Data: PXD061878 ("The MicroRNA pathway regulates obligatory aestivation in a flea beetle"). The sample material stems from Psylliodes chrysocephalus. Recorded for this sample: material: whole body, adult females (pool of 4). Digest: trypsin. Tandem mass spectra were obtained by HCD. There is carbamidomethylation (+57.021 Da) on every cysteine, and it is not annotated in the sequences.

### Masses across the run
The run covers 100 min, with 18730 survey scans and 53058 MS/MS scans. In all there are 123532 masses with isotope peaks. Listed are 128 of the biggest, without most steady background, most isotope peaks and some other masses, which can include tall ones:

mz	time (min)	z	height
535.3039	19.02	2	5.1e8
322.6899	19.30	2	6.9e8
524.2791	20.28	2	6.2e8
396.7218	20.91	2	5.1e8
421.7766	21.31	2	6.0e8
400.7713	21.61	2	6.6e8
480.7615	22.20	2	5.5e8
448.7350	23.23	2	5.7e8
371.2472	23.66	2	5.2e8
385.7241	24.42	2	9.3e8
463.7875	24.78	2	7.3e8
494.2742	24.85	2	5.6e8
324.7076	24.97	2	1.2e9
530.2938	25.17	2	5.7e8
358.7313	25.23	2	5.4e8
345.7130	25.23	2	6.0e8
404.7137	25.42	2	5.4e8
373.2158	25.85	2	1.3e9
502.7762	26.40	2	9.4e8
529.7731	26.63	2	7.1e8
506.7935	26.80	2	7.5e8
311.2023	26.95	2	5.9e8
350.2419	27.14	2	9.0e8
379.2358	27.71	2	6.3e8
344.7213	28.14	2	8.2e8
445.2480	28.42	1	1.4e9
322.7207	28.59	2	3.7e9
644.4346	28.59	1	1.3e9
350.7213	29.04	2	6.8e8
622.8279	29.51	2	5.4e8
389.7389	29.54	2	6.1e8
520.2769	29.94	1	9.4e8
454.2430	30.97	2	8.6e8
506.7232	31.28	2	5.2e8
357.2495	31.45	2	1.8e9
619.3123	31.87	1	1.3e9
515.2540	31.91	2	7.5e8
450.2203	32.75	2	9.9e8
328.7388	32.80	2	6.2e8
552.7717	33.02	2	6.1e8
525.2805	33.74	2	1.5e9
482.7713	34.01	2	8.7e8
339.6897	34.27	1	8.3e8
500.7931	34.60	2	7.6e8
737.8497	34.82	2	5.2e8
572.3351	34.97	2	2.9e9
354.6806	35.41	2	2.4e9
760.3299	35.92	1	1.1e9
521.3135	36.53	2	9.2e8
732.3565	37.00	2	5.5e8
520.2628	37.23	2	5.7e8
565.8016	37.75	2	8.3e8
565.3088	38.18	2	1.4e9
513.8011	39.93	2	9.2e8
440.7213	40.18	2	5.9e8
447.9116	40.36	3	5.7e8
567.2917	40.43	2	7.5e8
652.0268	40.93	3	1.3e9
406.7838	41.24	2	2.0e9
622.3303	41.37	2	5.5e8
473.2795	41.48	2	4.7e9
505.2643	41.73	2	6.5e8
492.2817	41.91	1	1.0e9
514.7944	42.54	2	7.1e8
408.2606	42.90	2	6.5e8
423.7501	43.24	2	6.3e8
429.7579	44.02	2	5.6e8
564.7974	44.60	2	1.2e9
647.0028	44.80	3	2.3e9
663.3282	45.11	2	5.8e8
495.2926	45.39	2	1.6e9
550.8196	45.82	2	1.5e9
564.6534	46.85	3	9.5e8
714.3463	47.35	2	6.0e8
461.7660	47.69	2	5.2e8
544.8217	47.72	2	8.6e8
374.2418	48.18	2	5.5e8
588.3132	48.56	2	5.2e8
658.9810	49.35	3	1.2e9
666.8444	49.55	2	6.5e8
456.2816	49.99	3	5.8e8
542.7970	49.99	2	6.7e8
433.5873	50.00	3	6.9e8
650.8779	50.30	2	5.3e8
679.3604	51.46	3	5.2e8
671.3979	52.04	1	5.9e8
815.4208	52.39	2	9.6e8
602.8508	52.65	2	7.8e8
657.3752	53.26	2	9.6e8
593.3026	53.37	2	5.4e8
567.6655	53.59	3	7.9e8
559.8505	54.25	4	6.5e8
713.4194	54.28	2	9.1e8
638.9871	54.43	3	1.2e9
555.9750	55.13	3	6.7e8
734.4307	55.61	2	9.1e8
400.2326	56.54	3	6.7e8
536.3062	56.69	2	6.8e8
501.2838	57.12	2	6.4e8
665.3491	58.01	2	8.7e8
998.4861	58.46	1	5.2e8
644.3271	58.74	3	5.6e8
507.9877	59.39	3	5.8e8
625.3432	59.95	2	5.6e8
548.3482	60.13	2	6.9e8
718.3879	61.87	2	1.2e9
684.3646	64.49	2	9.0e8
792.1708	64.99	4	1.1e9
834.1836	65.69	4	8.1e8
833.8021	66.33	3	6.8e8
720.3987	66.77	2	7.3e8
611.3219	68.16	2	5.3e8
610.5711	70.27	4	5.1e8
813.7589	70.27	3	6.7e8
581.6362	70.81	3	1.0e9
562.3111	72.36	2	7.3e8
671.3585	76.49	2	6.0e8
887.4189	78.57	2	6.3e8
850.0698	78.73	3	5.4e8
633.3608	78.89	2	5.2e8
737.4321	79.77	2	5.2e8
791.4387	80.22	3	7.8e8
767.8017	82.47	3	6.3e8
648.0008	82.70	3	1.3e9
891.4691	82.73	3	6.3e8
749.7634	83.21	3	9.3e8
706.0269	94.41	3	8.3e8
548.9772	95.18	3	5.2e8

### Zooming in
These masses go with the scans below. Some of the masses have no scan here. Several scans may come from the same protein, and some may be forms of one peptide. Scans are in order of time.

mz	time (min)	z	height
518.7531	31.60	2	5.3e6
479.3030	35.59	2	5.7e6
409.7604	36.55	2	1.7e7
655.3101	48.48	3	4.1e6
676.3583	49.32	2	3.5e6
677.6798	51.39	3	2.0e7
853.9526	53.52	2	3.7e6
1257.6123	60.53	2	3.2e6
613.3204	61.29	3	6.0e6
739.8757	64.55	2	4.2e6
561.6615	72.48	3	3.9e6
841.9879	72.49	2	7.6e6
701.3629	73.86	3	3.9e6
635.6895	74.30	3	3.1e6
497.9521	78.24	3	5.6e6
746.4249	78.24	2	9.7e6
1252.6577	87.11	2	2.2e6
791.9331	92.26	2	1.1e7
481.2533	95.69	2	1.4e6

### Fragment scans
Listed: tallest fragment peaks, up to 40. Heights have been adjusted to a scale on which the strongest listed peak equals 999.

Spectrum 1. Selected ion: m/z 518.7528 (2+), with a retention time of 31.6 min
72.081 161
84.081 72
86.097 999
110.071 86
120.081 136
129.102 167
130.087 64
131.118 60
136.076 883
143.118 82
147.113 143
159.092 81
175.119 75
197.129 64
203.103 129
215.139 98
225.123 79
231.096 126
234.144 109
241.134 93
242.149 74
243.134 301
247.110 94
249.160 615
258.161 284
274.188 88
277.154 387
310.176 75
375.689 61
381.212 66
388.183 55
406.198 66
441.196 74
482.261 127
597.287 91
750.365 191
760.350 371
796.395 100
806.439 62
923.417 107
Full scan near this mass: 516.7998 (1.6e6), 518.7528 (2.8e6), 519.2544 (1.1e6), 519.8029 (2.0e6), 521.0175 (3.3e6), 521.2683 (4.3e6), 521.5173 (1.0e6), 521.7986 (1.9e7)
Peak labels: immonium K-NH3 (84.081); immonium L/I (86.097); immonium F (120.081); y1-H2O (129.102); y1-NH3 (130.087); immonium Y (136.076); y1 (147.113); y2 (234.144); a2 (249.160); b2 (277.154); y3 (381.212); y4 (482.261); y5 (597.287); y6 (760.350); y7 (923.417)
Best candidate: LYYDTFSK, probability 99%
Protein: CHK kinase-like domain-containing protein (PSYICH_LOCUS3372, A0A9P0CNM3)

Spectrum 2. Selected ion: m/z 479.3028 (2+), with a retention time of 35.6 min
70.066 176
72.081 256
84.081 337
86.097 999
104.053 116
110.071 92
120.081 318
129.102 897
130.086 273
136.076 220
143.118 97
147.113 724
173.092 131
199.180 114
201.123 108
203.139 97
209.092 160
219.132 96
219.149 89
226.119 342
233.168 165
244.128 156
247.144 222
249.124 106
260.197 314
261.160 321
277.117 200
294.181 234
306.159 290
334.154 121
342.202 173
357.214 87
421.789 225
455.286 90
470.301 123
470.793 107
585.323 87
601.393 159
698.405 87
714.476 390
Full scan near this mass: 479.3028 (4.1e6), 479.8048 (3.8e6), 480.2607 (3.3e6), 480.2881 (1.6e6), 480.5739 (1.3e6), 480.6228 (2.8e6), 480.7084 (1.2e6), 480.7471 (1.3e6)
Peak labels: immonium K-NH3 (84.081); immonium L/I (86.097); y1-H2O (129.102); y1-NH3 (130.086); y1 (147.113); b2-H2O (226.119); b2 (244.128); y2 (260.197); internal-LDL (342.202); b3 (357.214); y7^2 (421.789); internal-LDLI (455.286); precursor-H2O^2 (470.301); precursor-NH3^2 (470.793); b5 (585.323); y5 (601.393); b6 (698.405); y6 (714.476)
Best candidate: DKLDLILK, probability 99%
Protein: CHK kinase-like domain-containing protein (PSYICH_LOCUS3372, A0A9P0CNM3)

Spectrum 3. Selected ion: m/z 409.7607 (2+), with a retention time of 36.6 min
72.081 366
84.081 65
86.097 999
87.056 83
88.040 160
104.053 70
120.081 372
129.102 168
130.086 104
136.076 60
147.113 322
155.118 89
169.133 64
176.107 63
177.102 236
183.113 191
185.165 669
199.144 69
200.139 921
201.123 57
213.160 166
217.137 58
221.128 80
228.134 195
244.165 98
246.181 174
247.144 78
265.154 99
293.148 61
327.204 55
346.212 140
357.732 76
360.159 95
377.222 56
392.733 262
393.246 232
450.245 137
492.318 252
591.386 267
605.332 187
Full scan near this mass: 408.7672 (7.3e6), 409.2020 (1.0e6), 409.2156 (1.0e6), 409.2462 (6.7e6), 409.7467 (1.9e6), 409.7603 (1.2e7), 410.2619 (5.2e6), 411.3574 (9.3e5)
Peak labels: immonium V (72.081); immonium K-NH3 (84.081); immonium L/I (86.097); a1 (87.056); immonium F (120.081); y1-H2O (129.102); y1-NH3 (130.086); y1 (147.113); internal-LV-CO (185.165); internal-VV (199.144); a2 (200.139); internal-LV (213.160); b2 (228.134); y2 (246.181); internal-VF (247.144); b3 (327.204); internal-VVF (346.212); y3 (393.246); y4 (492.318); y5 (591.386)
Best candidate: NLVVFVK, probability 85%; alternatively another sequence or form, probability 15%
Protein: CHK kinase-like domain-containing protein (PSYICH_LOCUS3372, A0A9P0CNM3)

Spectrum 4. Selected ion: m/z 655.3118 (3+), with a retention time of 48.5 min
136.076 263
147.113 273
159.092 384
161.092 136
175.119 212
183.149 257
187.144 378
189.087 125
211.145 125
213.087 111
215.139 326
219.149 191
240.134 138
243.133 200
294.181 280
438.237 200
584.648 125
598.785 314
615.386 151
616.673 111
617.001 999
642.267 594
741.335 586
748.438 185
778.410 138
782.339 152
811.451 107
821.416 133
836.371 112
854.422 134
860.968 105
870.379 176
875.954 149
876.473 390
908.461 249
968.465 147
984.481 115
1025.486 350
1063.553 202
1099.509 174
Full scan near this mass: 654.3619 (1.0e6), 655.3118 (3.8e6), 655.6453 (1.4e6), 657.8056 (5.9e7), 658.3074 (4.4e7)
Peak labels: y1 (147.113); immonium W (159.092); a2 (161.092); b2 (189.087); y2 (294.181); y6 (748.438); y12^2 (782.339); b8 (870.379); y7 (908.461)
Best candidate: TSIVHGDCWCNNLLFK, probability 90%
Protein: CHK kinase-like domain-containing protein (PSYICH_LOCUS3372, A0A9P0CNM3)

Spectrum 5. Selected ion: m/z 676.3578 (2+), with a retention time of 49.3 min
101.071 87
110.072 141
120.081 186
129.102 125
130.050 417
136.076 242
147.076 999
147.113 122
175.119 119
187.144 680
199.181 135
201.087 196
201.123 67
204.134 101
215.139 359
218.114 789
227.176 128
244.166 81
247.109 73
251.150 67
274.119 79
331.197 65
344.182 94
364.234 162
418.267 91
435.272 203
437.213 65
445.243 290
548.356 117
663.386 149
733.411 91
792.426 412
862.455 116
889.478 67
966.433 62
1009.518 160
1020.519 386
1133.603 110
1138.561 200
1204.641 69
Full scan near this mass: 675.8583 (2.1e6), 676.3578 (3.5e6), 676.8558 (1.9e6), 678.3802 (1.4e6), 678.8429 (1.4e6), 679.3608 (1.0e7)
Peak labels: immonium Q (101.071); immonium H (110.072); y1-NH3 (130.050); y1 (147.076); a2 (199.181); y2-NH3 (201.087); y2 (218.114); b2 (227.176); internal-IH (251.150); y3 (331.197); b3 (364.234); b4 (435.272); internal-HALD (437.213); b8^2 (445.243); b5 (548.356); b6 (663.386); b7 (792.426); b8 (889.478); b9 (1020.519); b10 (1133.603); b11 (1204.641)
Best candidate: LIHALDEPMLAQ picked at isotope +1, probability 99%
Protein: Dihydropyrimidine dehydrogenase [NADP(+)] (PSYICH_LOCUS12909, A0A9P0D0K9)

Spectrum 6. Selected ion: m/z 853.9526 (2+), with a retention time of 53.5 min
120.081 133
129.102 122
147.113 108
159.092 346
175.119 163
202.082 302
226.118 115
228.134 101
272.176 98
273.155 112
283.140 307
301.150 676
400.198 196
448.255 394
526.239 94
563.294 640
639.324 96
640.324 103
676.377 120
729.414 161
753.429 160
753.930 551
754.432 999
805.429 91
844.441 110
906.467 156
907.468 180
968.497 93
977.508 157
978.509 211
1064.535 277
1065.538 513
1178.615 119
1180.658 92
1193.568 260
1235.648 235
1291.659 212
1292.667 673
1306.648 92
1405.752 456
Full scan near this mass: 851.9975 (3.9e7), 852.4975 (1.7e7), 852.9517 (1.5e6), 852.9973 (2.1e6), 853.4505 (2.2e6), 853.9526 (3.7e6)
Peak labels: y1 (175.119); b2 (202.082); internal-LGG (228.134); a3 (273.155); b3-H2O (283.140); b3 (301.150); y4 (563.294); y5 (676.377); precursor-NH3^2 (844.441); y7 (906.467); y7+i (907.468); y8 (977.508); y8+i (978.509); y9 (1064.535); y9+i (1065.538); y12 (1291.659); y12+i (1292.667)
Best candidate: NSVLGGLSATEIPQYR picked at isotope +2, probability 99%
Protein: Dihydropyrimidine dehydrogenase [NADP(+)] (PSYICH_LOCUS12909, A0A9P0D0K9)

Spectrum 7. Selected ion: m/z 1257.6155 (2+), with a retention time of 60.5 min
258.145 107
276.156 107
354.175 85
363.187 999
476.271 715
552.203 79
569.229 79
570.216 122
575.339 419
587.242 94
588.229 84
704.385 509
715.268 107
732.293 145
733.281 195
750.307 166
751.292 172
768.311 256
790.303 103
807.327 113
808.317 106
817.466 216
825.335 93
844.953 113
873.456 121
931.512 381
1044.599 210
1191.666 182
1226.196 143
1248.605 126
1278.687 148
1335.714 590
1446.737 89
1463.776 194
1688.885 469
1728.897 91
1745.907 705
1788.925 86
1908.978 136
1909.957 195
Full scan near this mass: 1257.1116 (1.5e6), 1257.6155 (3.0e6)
Peak labels: y2-H2O (258.145); y2 (276.156); internal-PQQ (354.175); y3 (363.187); y4 (476.271); y5 (575.339); b7-H2O (587.242); b7-NH3 (588.229); y6 (704.385); b8-H2O (750.307); b8-NH3 (751.292); b8 (768.311); b9-H2O (807.327); b9-NH3 (808.317); y7 (817.466); b9 (825.335); y15^2 (844.953); y16^2 (873.456); y8 (931.512); y9 (1044.599); y10 (1191.666); precursor-NH3^2 (1248.605); y11 (1278.687); y12 (1335.714); y13-NH3 (1446.737); y13 (1463.776); y15 (1688.885); y16-NH3 (1728.897); y16 (1745.907); y17 (1908.978)
Best candidate: GTTSGSNYGPQQGSFLNIEVISEK picked at isotope +1, probability 99%
Protein: Dihydropyrimidine dehydrogenase [NADP(+)] (PSYICH_LOCUS12909, A0A9P0D0K9)

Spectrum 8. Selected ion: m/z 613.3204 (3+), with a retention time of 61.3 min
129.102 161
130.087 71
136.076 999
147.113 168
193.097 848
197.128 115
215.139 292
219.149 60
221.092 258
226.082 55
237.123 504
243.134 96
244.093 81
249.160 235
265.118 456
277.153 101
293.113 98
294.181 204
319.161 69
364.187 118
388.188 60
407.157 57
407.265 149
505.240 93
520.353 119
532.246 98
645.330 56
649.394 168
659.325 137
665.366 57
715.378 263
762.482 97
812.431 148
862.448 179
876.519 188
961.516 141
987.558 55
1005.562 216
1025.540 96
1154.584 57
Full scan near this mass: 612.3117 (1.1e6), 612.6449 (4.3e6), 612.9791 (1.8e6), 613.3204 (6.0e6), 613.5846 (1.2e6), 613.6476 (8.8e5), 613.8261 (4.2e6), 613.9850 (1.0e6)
Peak labels: y1-H2O (129.102); y1-NH3 (130.087); immonium Y (136.076); y1 (147.113); a2 (215.139); b2 (243.134); b3-H2O (388.188); internal-YEN (407.157); y10^2 (659.325); y5 (665.366); y6 (812.431); y8 (1025.540); y9 (1154.584)
Best candidate: EIYLYENVFNEFKK picked at isotope +2, probability 90%
Protein: CHK kinase-like domain-containing protein (PSYICH_LOCUS3372, A0A9P0CNM3)

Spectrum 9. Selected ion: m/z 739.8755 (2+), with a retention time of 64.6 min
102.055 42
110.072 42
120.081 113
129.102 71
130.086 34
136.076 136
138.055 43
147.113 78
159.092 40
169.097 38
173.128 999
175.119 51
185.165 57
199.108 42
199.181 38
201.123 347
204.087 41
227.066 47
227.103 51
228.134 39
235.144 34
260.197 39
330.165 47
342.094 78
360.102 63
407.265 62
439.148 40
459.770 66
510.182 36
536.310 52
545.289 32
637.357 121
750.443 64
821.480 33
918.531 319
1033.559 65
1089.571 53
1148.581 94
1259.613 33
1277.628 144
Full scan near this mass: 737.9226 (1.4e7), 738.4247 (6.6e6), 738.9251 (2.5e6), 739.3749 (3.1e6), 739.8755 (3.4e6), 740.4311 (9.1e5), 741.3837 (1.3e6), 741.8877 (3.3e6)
Peak labels: immonium E (102.055); immonium F (120.081); y1-H2O (129.102); y1-NH3 (130.086); y1 (147.113); internal-PA (169.097); a2 (173.128); b2 (201.123); y2 (260.197); b3 (330.165); internal-EDD-H2O (342.094); internal-EDD (360.102); y3 (407.265); y8^2 (459.770); y4 (536.310); y5 (637.357); y6 (750.443); y7 (821.480); y8 (918.531); y9 (1033.559); y10 (1148.581); y11-H2O (1259.613); y11 (1277.628)
Best candidate: SIEDDPALTEFLK picked at isotope +1, probability 99%
Protein: CHK kinase-like domain-containing protein (PSYICH_LOCUS3372, A0A9P0CNM3)

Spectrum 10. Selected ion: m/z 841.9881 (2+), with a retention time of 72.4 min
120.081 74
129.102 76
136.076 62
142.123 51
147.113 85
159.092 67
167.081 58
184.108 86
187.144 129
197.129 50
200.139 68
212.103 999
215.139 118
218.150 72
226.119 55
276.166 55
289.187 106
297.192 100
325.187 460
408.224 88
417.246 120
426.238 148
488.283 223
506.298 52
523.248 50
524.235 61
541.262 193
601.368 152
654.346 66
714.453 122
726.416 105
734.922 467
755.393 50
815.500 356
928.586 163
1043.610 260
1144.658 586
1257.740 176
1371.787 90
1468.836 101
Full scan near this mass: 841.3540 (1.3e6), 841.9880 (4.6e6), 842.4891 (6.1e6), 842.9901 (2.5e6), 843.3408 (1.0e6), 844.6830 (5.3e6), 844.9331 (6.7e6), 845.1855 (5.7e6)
Peak labels: y1-H2O (129.102); y1 (147.113); internal-PN-CO (184.108); a2 (187.144); b2-H2O (197.129); y2-H2O (200.139); internal-PN (212.103); b2 (215.139); y2 (218.150); y3 (289.187); internal-PNI (325.187); b4-H2O (408.224); y4 (417.246); b4 (426.238); y5 (488.283); internal-PNITD (541.262); y6 (601.368); internal-PNITDI (654.346); y7 (714.453); y14-NH3^2 (726.416); y14^2 (734.922); b7 (755.393); y8 (815.500); y9 (928.586); y10 (1043.610); y11 (1144.658); y12 (1257.740); y13 (1371.787); y14 (1468.836)
Best candidate: LTPNITDITLLAQAAK, probability 99%
Protein: Dihydropyrimidine dehydrogenase [NADP(+)] (PSYICH_LOCUS12909, A0A9P0D0K9)

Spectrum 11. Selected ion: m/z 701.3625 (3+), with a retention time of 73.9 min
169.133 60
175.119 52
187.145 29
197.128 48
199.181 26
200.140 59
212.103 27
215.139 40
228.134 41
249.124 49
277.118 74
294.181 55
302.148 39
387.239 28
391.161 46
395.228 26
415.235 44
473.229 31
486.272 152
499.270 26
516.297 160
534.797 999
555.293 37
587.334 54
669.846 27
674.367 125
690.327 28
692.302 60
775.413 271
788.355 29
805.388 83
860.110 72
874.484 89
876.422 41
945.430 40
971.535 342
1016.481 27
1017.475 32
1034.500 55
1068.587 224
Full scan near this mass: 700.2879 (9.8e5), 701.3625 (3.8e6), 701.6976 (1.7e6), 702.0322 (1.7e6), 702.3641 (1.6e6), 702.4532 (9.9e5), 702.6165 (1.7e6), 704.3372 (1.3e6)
Peak labels: internal-PV-CO (169.133); y1 (175.119); internal-PV (197.128); internal-NP (212.103); a2 (249.124); b2 (277.118); internal-PPV (294.181); internal-PFG (302.148); b3 (391.161); internal-PPVT (395.228); internal-PFGL (415.235); y9^2 (486.272); y4-NH3 (499.270); y4 (516.297); y10^2 (534.797); y5 (587.334); y6 (674.367); b6 (692.302); y7 (775.413); b7-NH3 (788.355); b7 (805.388); y8 (874.484); b8 (876.422); y9 (971.535); b10-H2O (1016.481); b10-NH3 (1017.475); b10 (1034.500); y10 (1068.587)
Best candidate: FENPFGLASAPPVTSAPMIR, probability 99%
Protein: Dihydropyrimidine dehydrogenase [NADP(+)] (PSYICH_LOCUS12909, A0A9P0D0K9)

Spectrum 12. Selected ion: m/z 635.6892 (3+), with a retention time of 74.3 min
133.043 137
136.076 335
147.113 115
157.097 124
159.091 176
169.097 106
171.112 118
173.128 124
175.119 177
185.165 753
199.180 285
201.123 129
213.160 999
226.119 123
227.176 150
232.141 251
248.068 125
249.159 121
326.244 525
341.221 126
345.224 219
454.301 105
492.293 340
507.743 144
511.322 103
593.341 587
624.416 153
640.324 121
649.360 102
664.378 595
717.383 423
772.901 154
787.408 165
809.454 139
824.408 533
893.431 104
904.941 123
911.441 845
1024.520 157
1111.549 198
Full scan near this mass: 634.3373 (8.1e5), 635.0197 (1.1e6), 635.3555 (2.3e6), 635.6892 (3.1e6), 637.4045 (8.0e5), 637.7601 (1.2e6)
Peak labels: immonium C(cam) (133.043); internal-PA (169.097); internal-IG (171.112); internal-SL-CO (173.128); y1 (175.119); a2 (185.165); internal-LI-CO (199.180); internal-SL (201.123); b2 (213.160); internal-AGP (226.119); internal-LI (227.176); y2 (232.141); internal-SC (248.068); b3 (326.244); y3 (345.224); y4 (492.293); y5 (593.341); y12^2 (640.324); y6 (664.378); y7 (824.408); y8-H2O (893.431); y8 (911.441); y9 (1024.520); y10 (1111.549)
Best candidate: IVLIGAGPASLSCATFLGR picked at isotope +2, probability 99%
Protein: Dihydropyrimidine dehydrogenase [NADP(+)] (PSYICH_LOCUS12909, A0A9P0D0K9)

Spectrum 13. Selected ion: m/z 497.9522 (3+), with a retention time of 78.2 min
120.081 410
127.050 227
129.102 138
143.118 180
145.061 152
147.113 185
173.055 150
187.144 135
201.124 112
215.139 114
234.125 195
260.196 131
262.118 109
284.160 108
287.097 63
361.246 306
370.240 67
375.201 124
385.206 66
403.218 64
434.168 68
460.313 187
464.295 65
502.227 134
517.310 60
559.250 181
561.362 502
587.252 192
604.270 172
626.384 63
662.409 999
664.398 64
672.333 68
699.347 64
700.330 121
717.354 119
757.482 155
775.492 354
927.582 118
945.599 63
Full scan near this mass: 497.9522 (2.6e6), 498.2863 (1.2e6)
Peak labels: immonium F (120.081); y1-H2O (129.102); a2 (145.061); y1 (147.113); b2 (173.055); internal-LT-CO (187.144); internal-TV (201.124); internal-LT (215.139); internal-NF-CO (234.125); y2 (260.196); internal-NF (262.118); b3 (287.097); y3 (361.246); internal-NFL (375.201); internal-TTVT (403.218); b4 (434.168); y4 (460.313); y9-H2O^2 (464.295); y5 (561.362); b6-NH3 (587.252); b6 (604.270); y6 (662.409); b7-H2O (699.347); b7-NH3 (700.330); b7 (717.354); y7-H2O (757.482); y7 (775.492); y9-H2O (927.582); y9 (945.599)
Best candidate: GDNFLGILTTVTIK, probability 99%
Protein: CHK kinase-like domain-containing protein (PSYICH_LOCUS3372, A0A9P0CNM3)

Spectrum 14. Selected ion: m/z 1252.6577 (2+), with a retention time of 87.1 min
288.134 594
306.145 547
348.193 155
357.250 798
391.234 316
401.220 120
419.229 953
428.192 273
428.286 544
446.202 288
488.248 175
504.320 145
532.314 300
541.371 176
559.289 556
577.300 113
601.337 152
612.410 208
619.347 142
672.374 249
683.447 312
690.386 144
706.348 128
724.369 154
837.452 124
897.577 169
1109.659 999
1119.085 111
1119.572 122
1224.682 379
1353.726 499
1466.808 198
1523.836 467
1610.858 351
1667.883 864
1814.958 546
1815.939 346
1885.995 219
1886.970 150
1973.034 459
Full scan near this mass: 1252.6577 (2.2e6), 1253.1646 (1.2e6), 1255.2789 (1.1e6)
Peak labels: b3-H2O (288.134); b3 (306.145); internal-SFL (348.193); y3 (357.250); a4 (391.234); b4-H2O (401.220); b4 (419.229); y4 (428.286); a5 (504.320); b5 (532.314); y5 (541.371); b6-H2O (601.337); y6 (612.410); b6 (619.347); b7-H2O (672.374); y7 (683.447); b7 (690.386); b8 (837.452); y9 (897.577); y11 (1109.659); y12 (1224.682); y13 (1353.726); y14 (1466.808); y15 (1523.836); y16 (1610.858); y17 (1667.883); y18 (1814.958); y19 (1885.995); y20 (1973.034)
Best candidate: ASFLISAFGSGLEDPDTIAALAPLK, probability 90%
Protein: Dihydropyrimidine dehydrogenase [NADP(+)] (PSYICH_LOCUS12909, A0A9P0D0K9)

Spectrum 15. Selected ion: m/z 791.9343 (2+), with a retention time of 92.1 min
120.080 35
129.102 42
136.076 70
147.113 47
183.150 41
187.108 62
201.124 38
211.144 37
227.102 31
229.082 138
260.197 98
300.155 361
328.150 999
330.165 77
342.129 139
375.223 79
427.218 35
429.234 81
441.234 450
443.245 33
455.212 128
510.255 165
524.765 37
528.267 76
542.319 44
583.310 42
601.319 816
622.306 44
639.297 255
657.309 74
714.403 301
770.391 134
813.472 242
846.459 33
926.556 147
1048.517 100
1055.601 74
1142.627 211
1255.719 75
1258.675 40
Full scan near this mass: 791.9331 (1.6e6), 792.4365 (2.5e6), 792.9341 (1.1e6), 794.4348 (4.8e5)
Peak labels: y1-H2O (129.102); y1 (147.113); internal-LP-CO (183.150); internal-LS (201.124); internal-LP (211.144); internal-PE (227.102); b2 (229.082); y2 (260.197); a3 (300.155); b3 (328.150); internal-LSE (330.165); internal-PED (342.129); y3 (375.223); internal-VLSE (429.234); b4 (441.234); internal-LPED (455.212); b5-H2O (510.255); b5 (528.267); y5-H2O (583.310); y5 (601.319); b6-H2O (639.297); b6 (657.309); y6 (714.403); b7 (770.391); y7 (813.472); y8 (926.556); y9 (1055.601); y10 (1142.627); y11 (1255.719)
Best candidate: (ac)-ADVLSEIVLPEDLK, probability 99%
Protein: Mitochondrial fission 1 protein (PSYICH_LOCUS608, A0A9P0CC70)

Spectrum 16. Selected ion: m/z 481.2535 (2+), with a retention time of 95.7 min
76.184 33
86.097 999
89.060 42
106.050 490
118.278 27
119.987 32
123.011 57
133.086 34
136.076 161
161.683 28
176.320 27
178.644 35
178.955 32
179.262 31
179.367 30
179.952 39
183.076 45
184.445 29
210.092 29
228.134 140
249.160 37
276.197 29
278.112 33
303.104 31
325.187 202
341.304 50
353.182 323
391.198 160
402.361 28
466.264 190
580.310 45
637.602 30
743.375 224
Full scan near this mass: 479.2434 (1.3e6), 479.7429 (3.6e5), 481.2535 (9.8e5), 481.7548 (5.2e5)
Peak labels: immonium L/I (86.097); y1 (106.050); immonium Y (136.076); b2 (183.076); internal-LN (228.134); internal-NY (278.112); a4 (325.187); b4 (353.182); internal-LNY (391.198); b5 (466.264); b6 (580.310); b7 (743.375)
Best candidate: (pyro)-QAGLLNYLS, probability 99%
Protein: Multidrug resistance-associated protein lethal(2)03659 (PSYICH_LOCUS8519, A0A9P0GAV8)

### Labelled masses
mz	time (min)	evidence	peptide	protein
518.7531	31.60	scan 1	LYYDTFSK	CHK kinase-like domain-containing protein (A0A9P0CNM3)
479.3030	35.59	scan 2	DKLDLILK	CHK kinase-like domain-containing protein (A0A9P0CNM3)
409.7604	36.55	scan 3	NLVVFVK	CHK kinase-like domain-containing protein (A0A9P0CNM3)
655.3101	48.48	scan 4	TSIVHGDCWCNNLLFK	CHK kinase-like domain-containing protein (A0A9P0CNM3)
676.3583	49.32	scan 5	LIHALDEPMLAQ picked at isotope +1	Dihydropyrimidine dehydrogenase [NADP(+)] (A0A9P0D0K9)
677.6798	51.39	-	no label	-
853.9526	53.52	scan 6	NSVLGGLSATEIPQYR picked at isotope +2	Dihydropyrimidine dehydrogenase [NADP(+)] (A0A9P0D0K9)
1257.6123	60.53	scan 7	GTTSGSNYGPQQGSFLNIEVISEK picked at isotope +1	Dihydropyrimidine dehydrogenase [NADP(+)] (A0A9P0D0K9)
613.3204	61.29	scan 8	EIYLYENVFNEFKK picked at isotope +2	CHK kinase-like domain-containing protein (A0A9P0CNM3)
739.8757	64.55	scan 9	SIEDDPALTEFLK picked at isotope +1	CHK kinase-like domain-containing protein (A0A9P0CNM3)
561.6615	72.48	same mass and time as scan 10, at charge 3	LTPNITDITLLAQAAK	Dihydropyrimidine dehydrogenase [NADP(+)] (A0A9P0D0K9)
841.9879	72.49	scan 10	LTPNITDITLLAQAAK	Dihydropyrimidine dehydrogenase [NADP(+)] (A0A9P0D0K9)
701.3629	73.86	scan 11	FENPFGLASAPPVTSAPMIR	Dihydropyrimidine dehydrogenase [NADP(+)] (A0A9P0D0K9)
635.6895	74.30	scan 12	IVLIGAGPASLSCATFLGR picked at isotope +2	Dihydropyrimidine dehydrogenase [NADP(+)] (A0A9P0D0K9)
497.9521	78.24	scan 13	GDNFLGILTTVTIK	CHK kinase-like domain-containing protein (A0A9P0CNM3)
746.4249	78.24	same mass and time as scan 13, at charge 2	GDNFLGILTTVTIK	CHK kinase-like domain-containing protein (A0A9P0CNM3)
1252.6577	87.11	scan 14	ASFLISAFGSGLEDPDTIAALAPLK	Dihydropyrimidine dehydrogenase [NADP(+)] (A0A9P0D0K9)
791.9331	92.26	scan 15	(ac)-ADVLSEIVLPEDLK	Mitochondrial fission 1 protein (A0A9P0CC70)
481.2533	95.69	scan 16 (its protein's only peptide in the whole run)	(pyro)-QAGLLNYLS	Multidrug resistance-associated protein lethal(2)03659 (A0A9P0GAV8) (rests on one peptide)

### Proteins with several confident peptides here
- Scans 1, 2, 3, 4, 8, 9 and 13: 7 peptides of CHK kinase-like domain-containing protein (PSYICH_LOCUS3372, A0A9P0CNM3). These scans cover residues 36-49, 53-60, 81-94, 210-222, 243-258, 309-316 and 395-401 of its 408 residues.
- Scans 5, 6, 7, 10, 11, 12 and 14: 7 peptides of Dihydropyrimidine dehydrogenase [NADP(+)] (PSYICH_LOCUS12909, A0A9P0D0K9). These scans cover residues 185-203, 215-230, 431-455, 539-558, 590-613, 707-722 and 1030-1041 of its 1041 residues.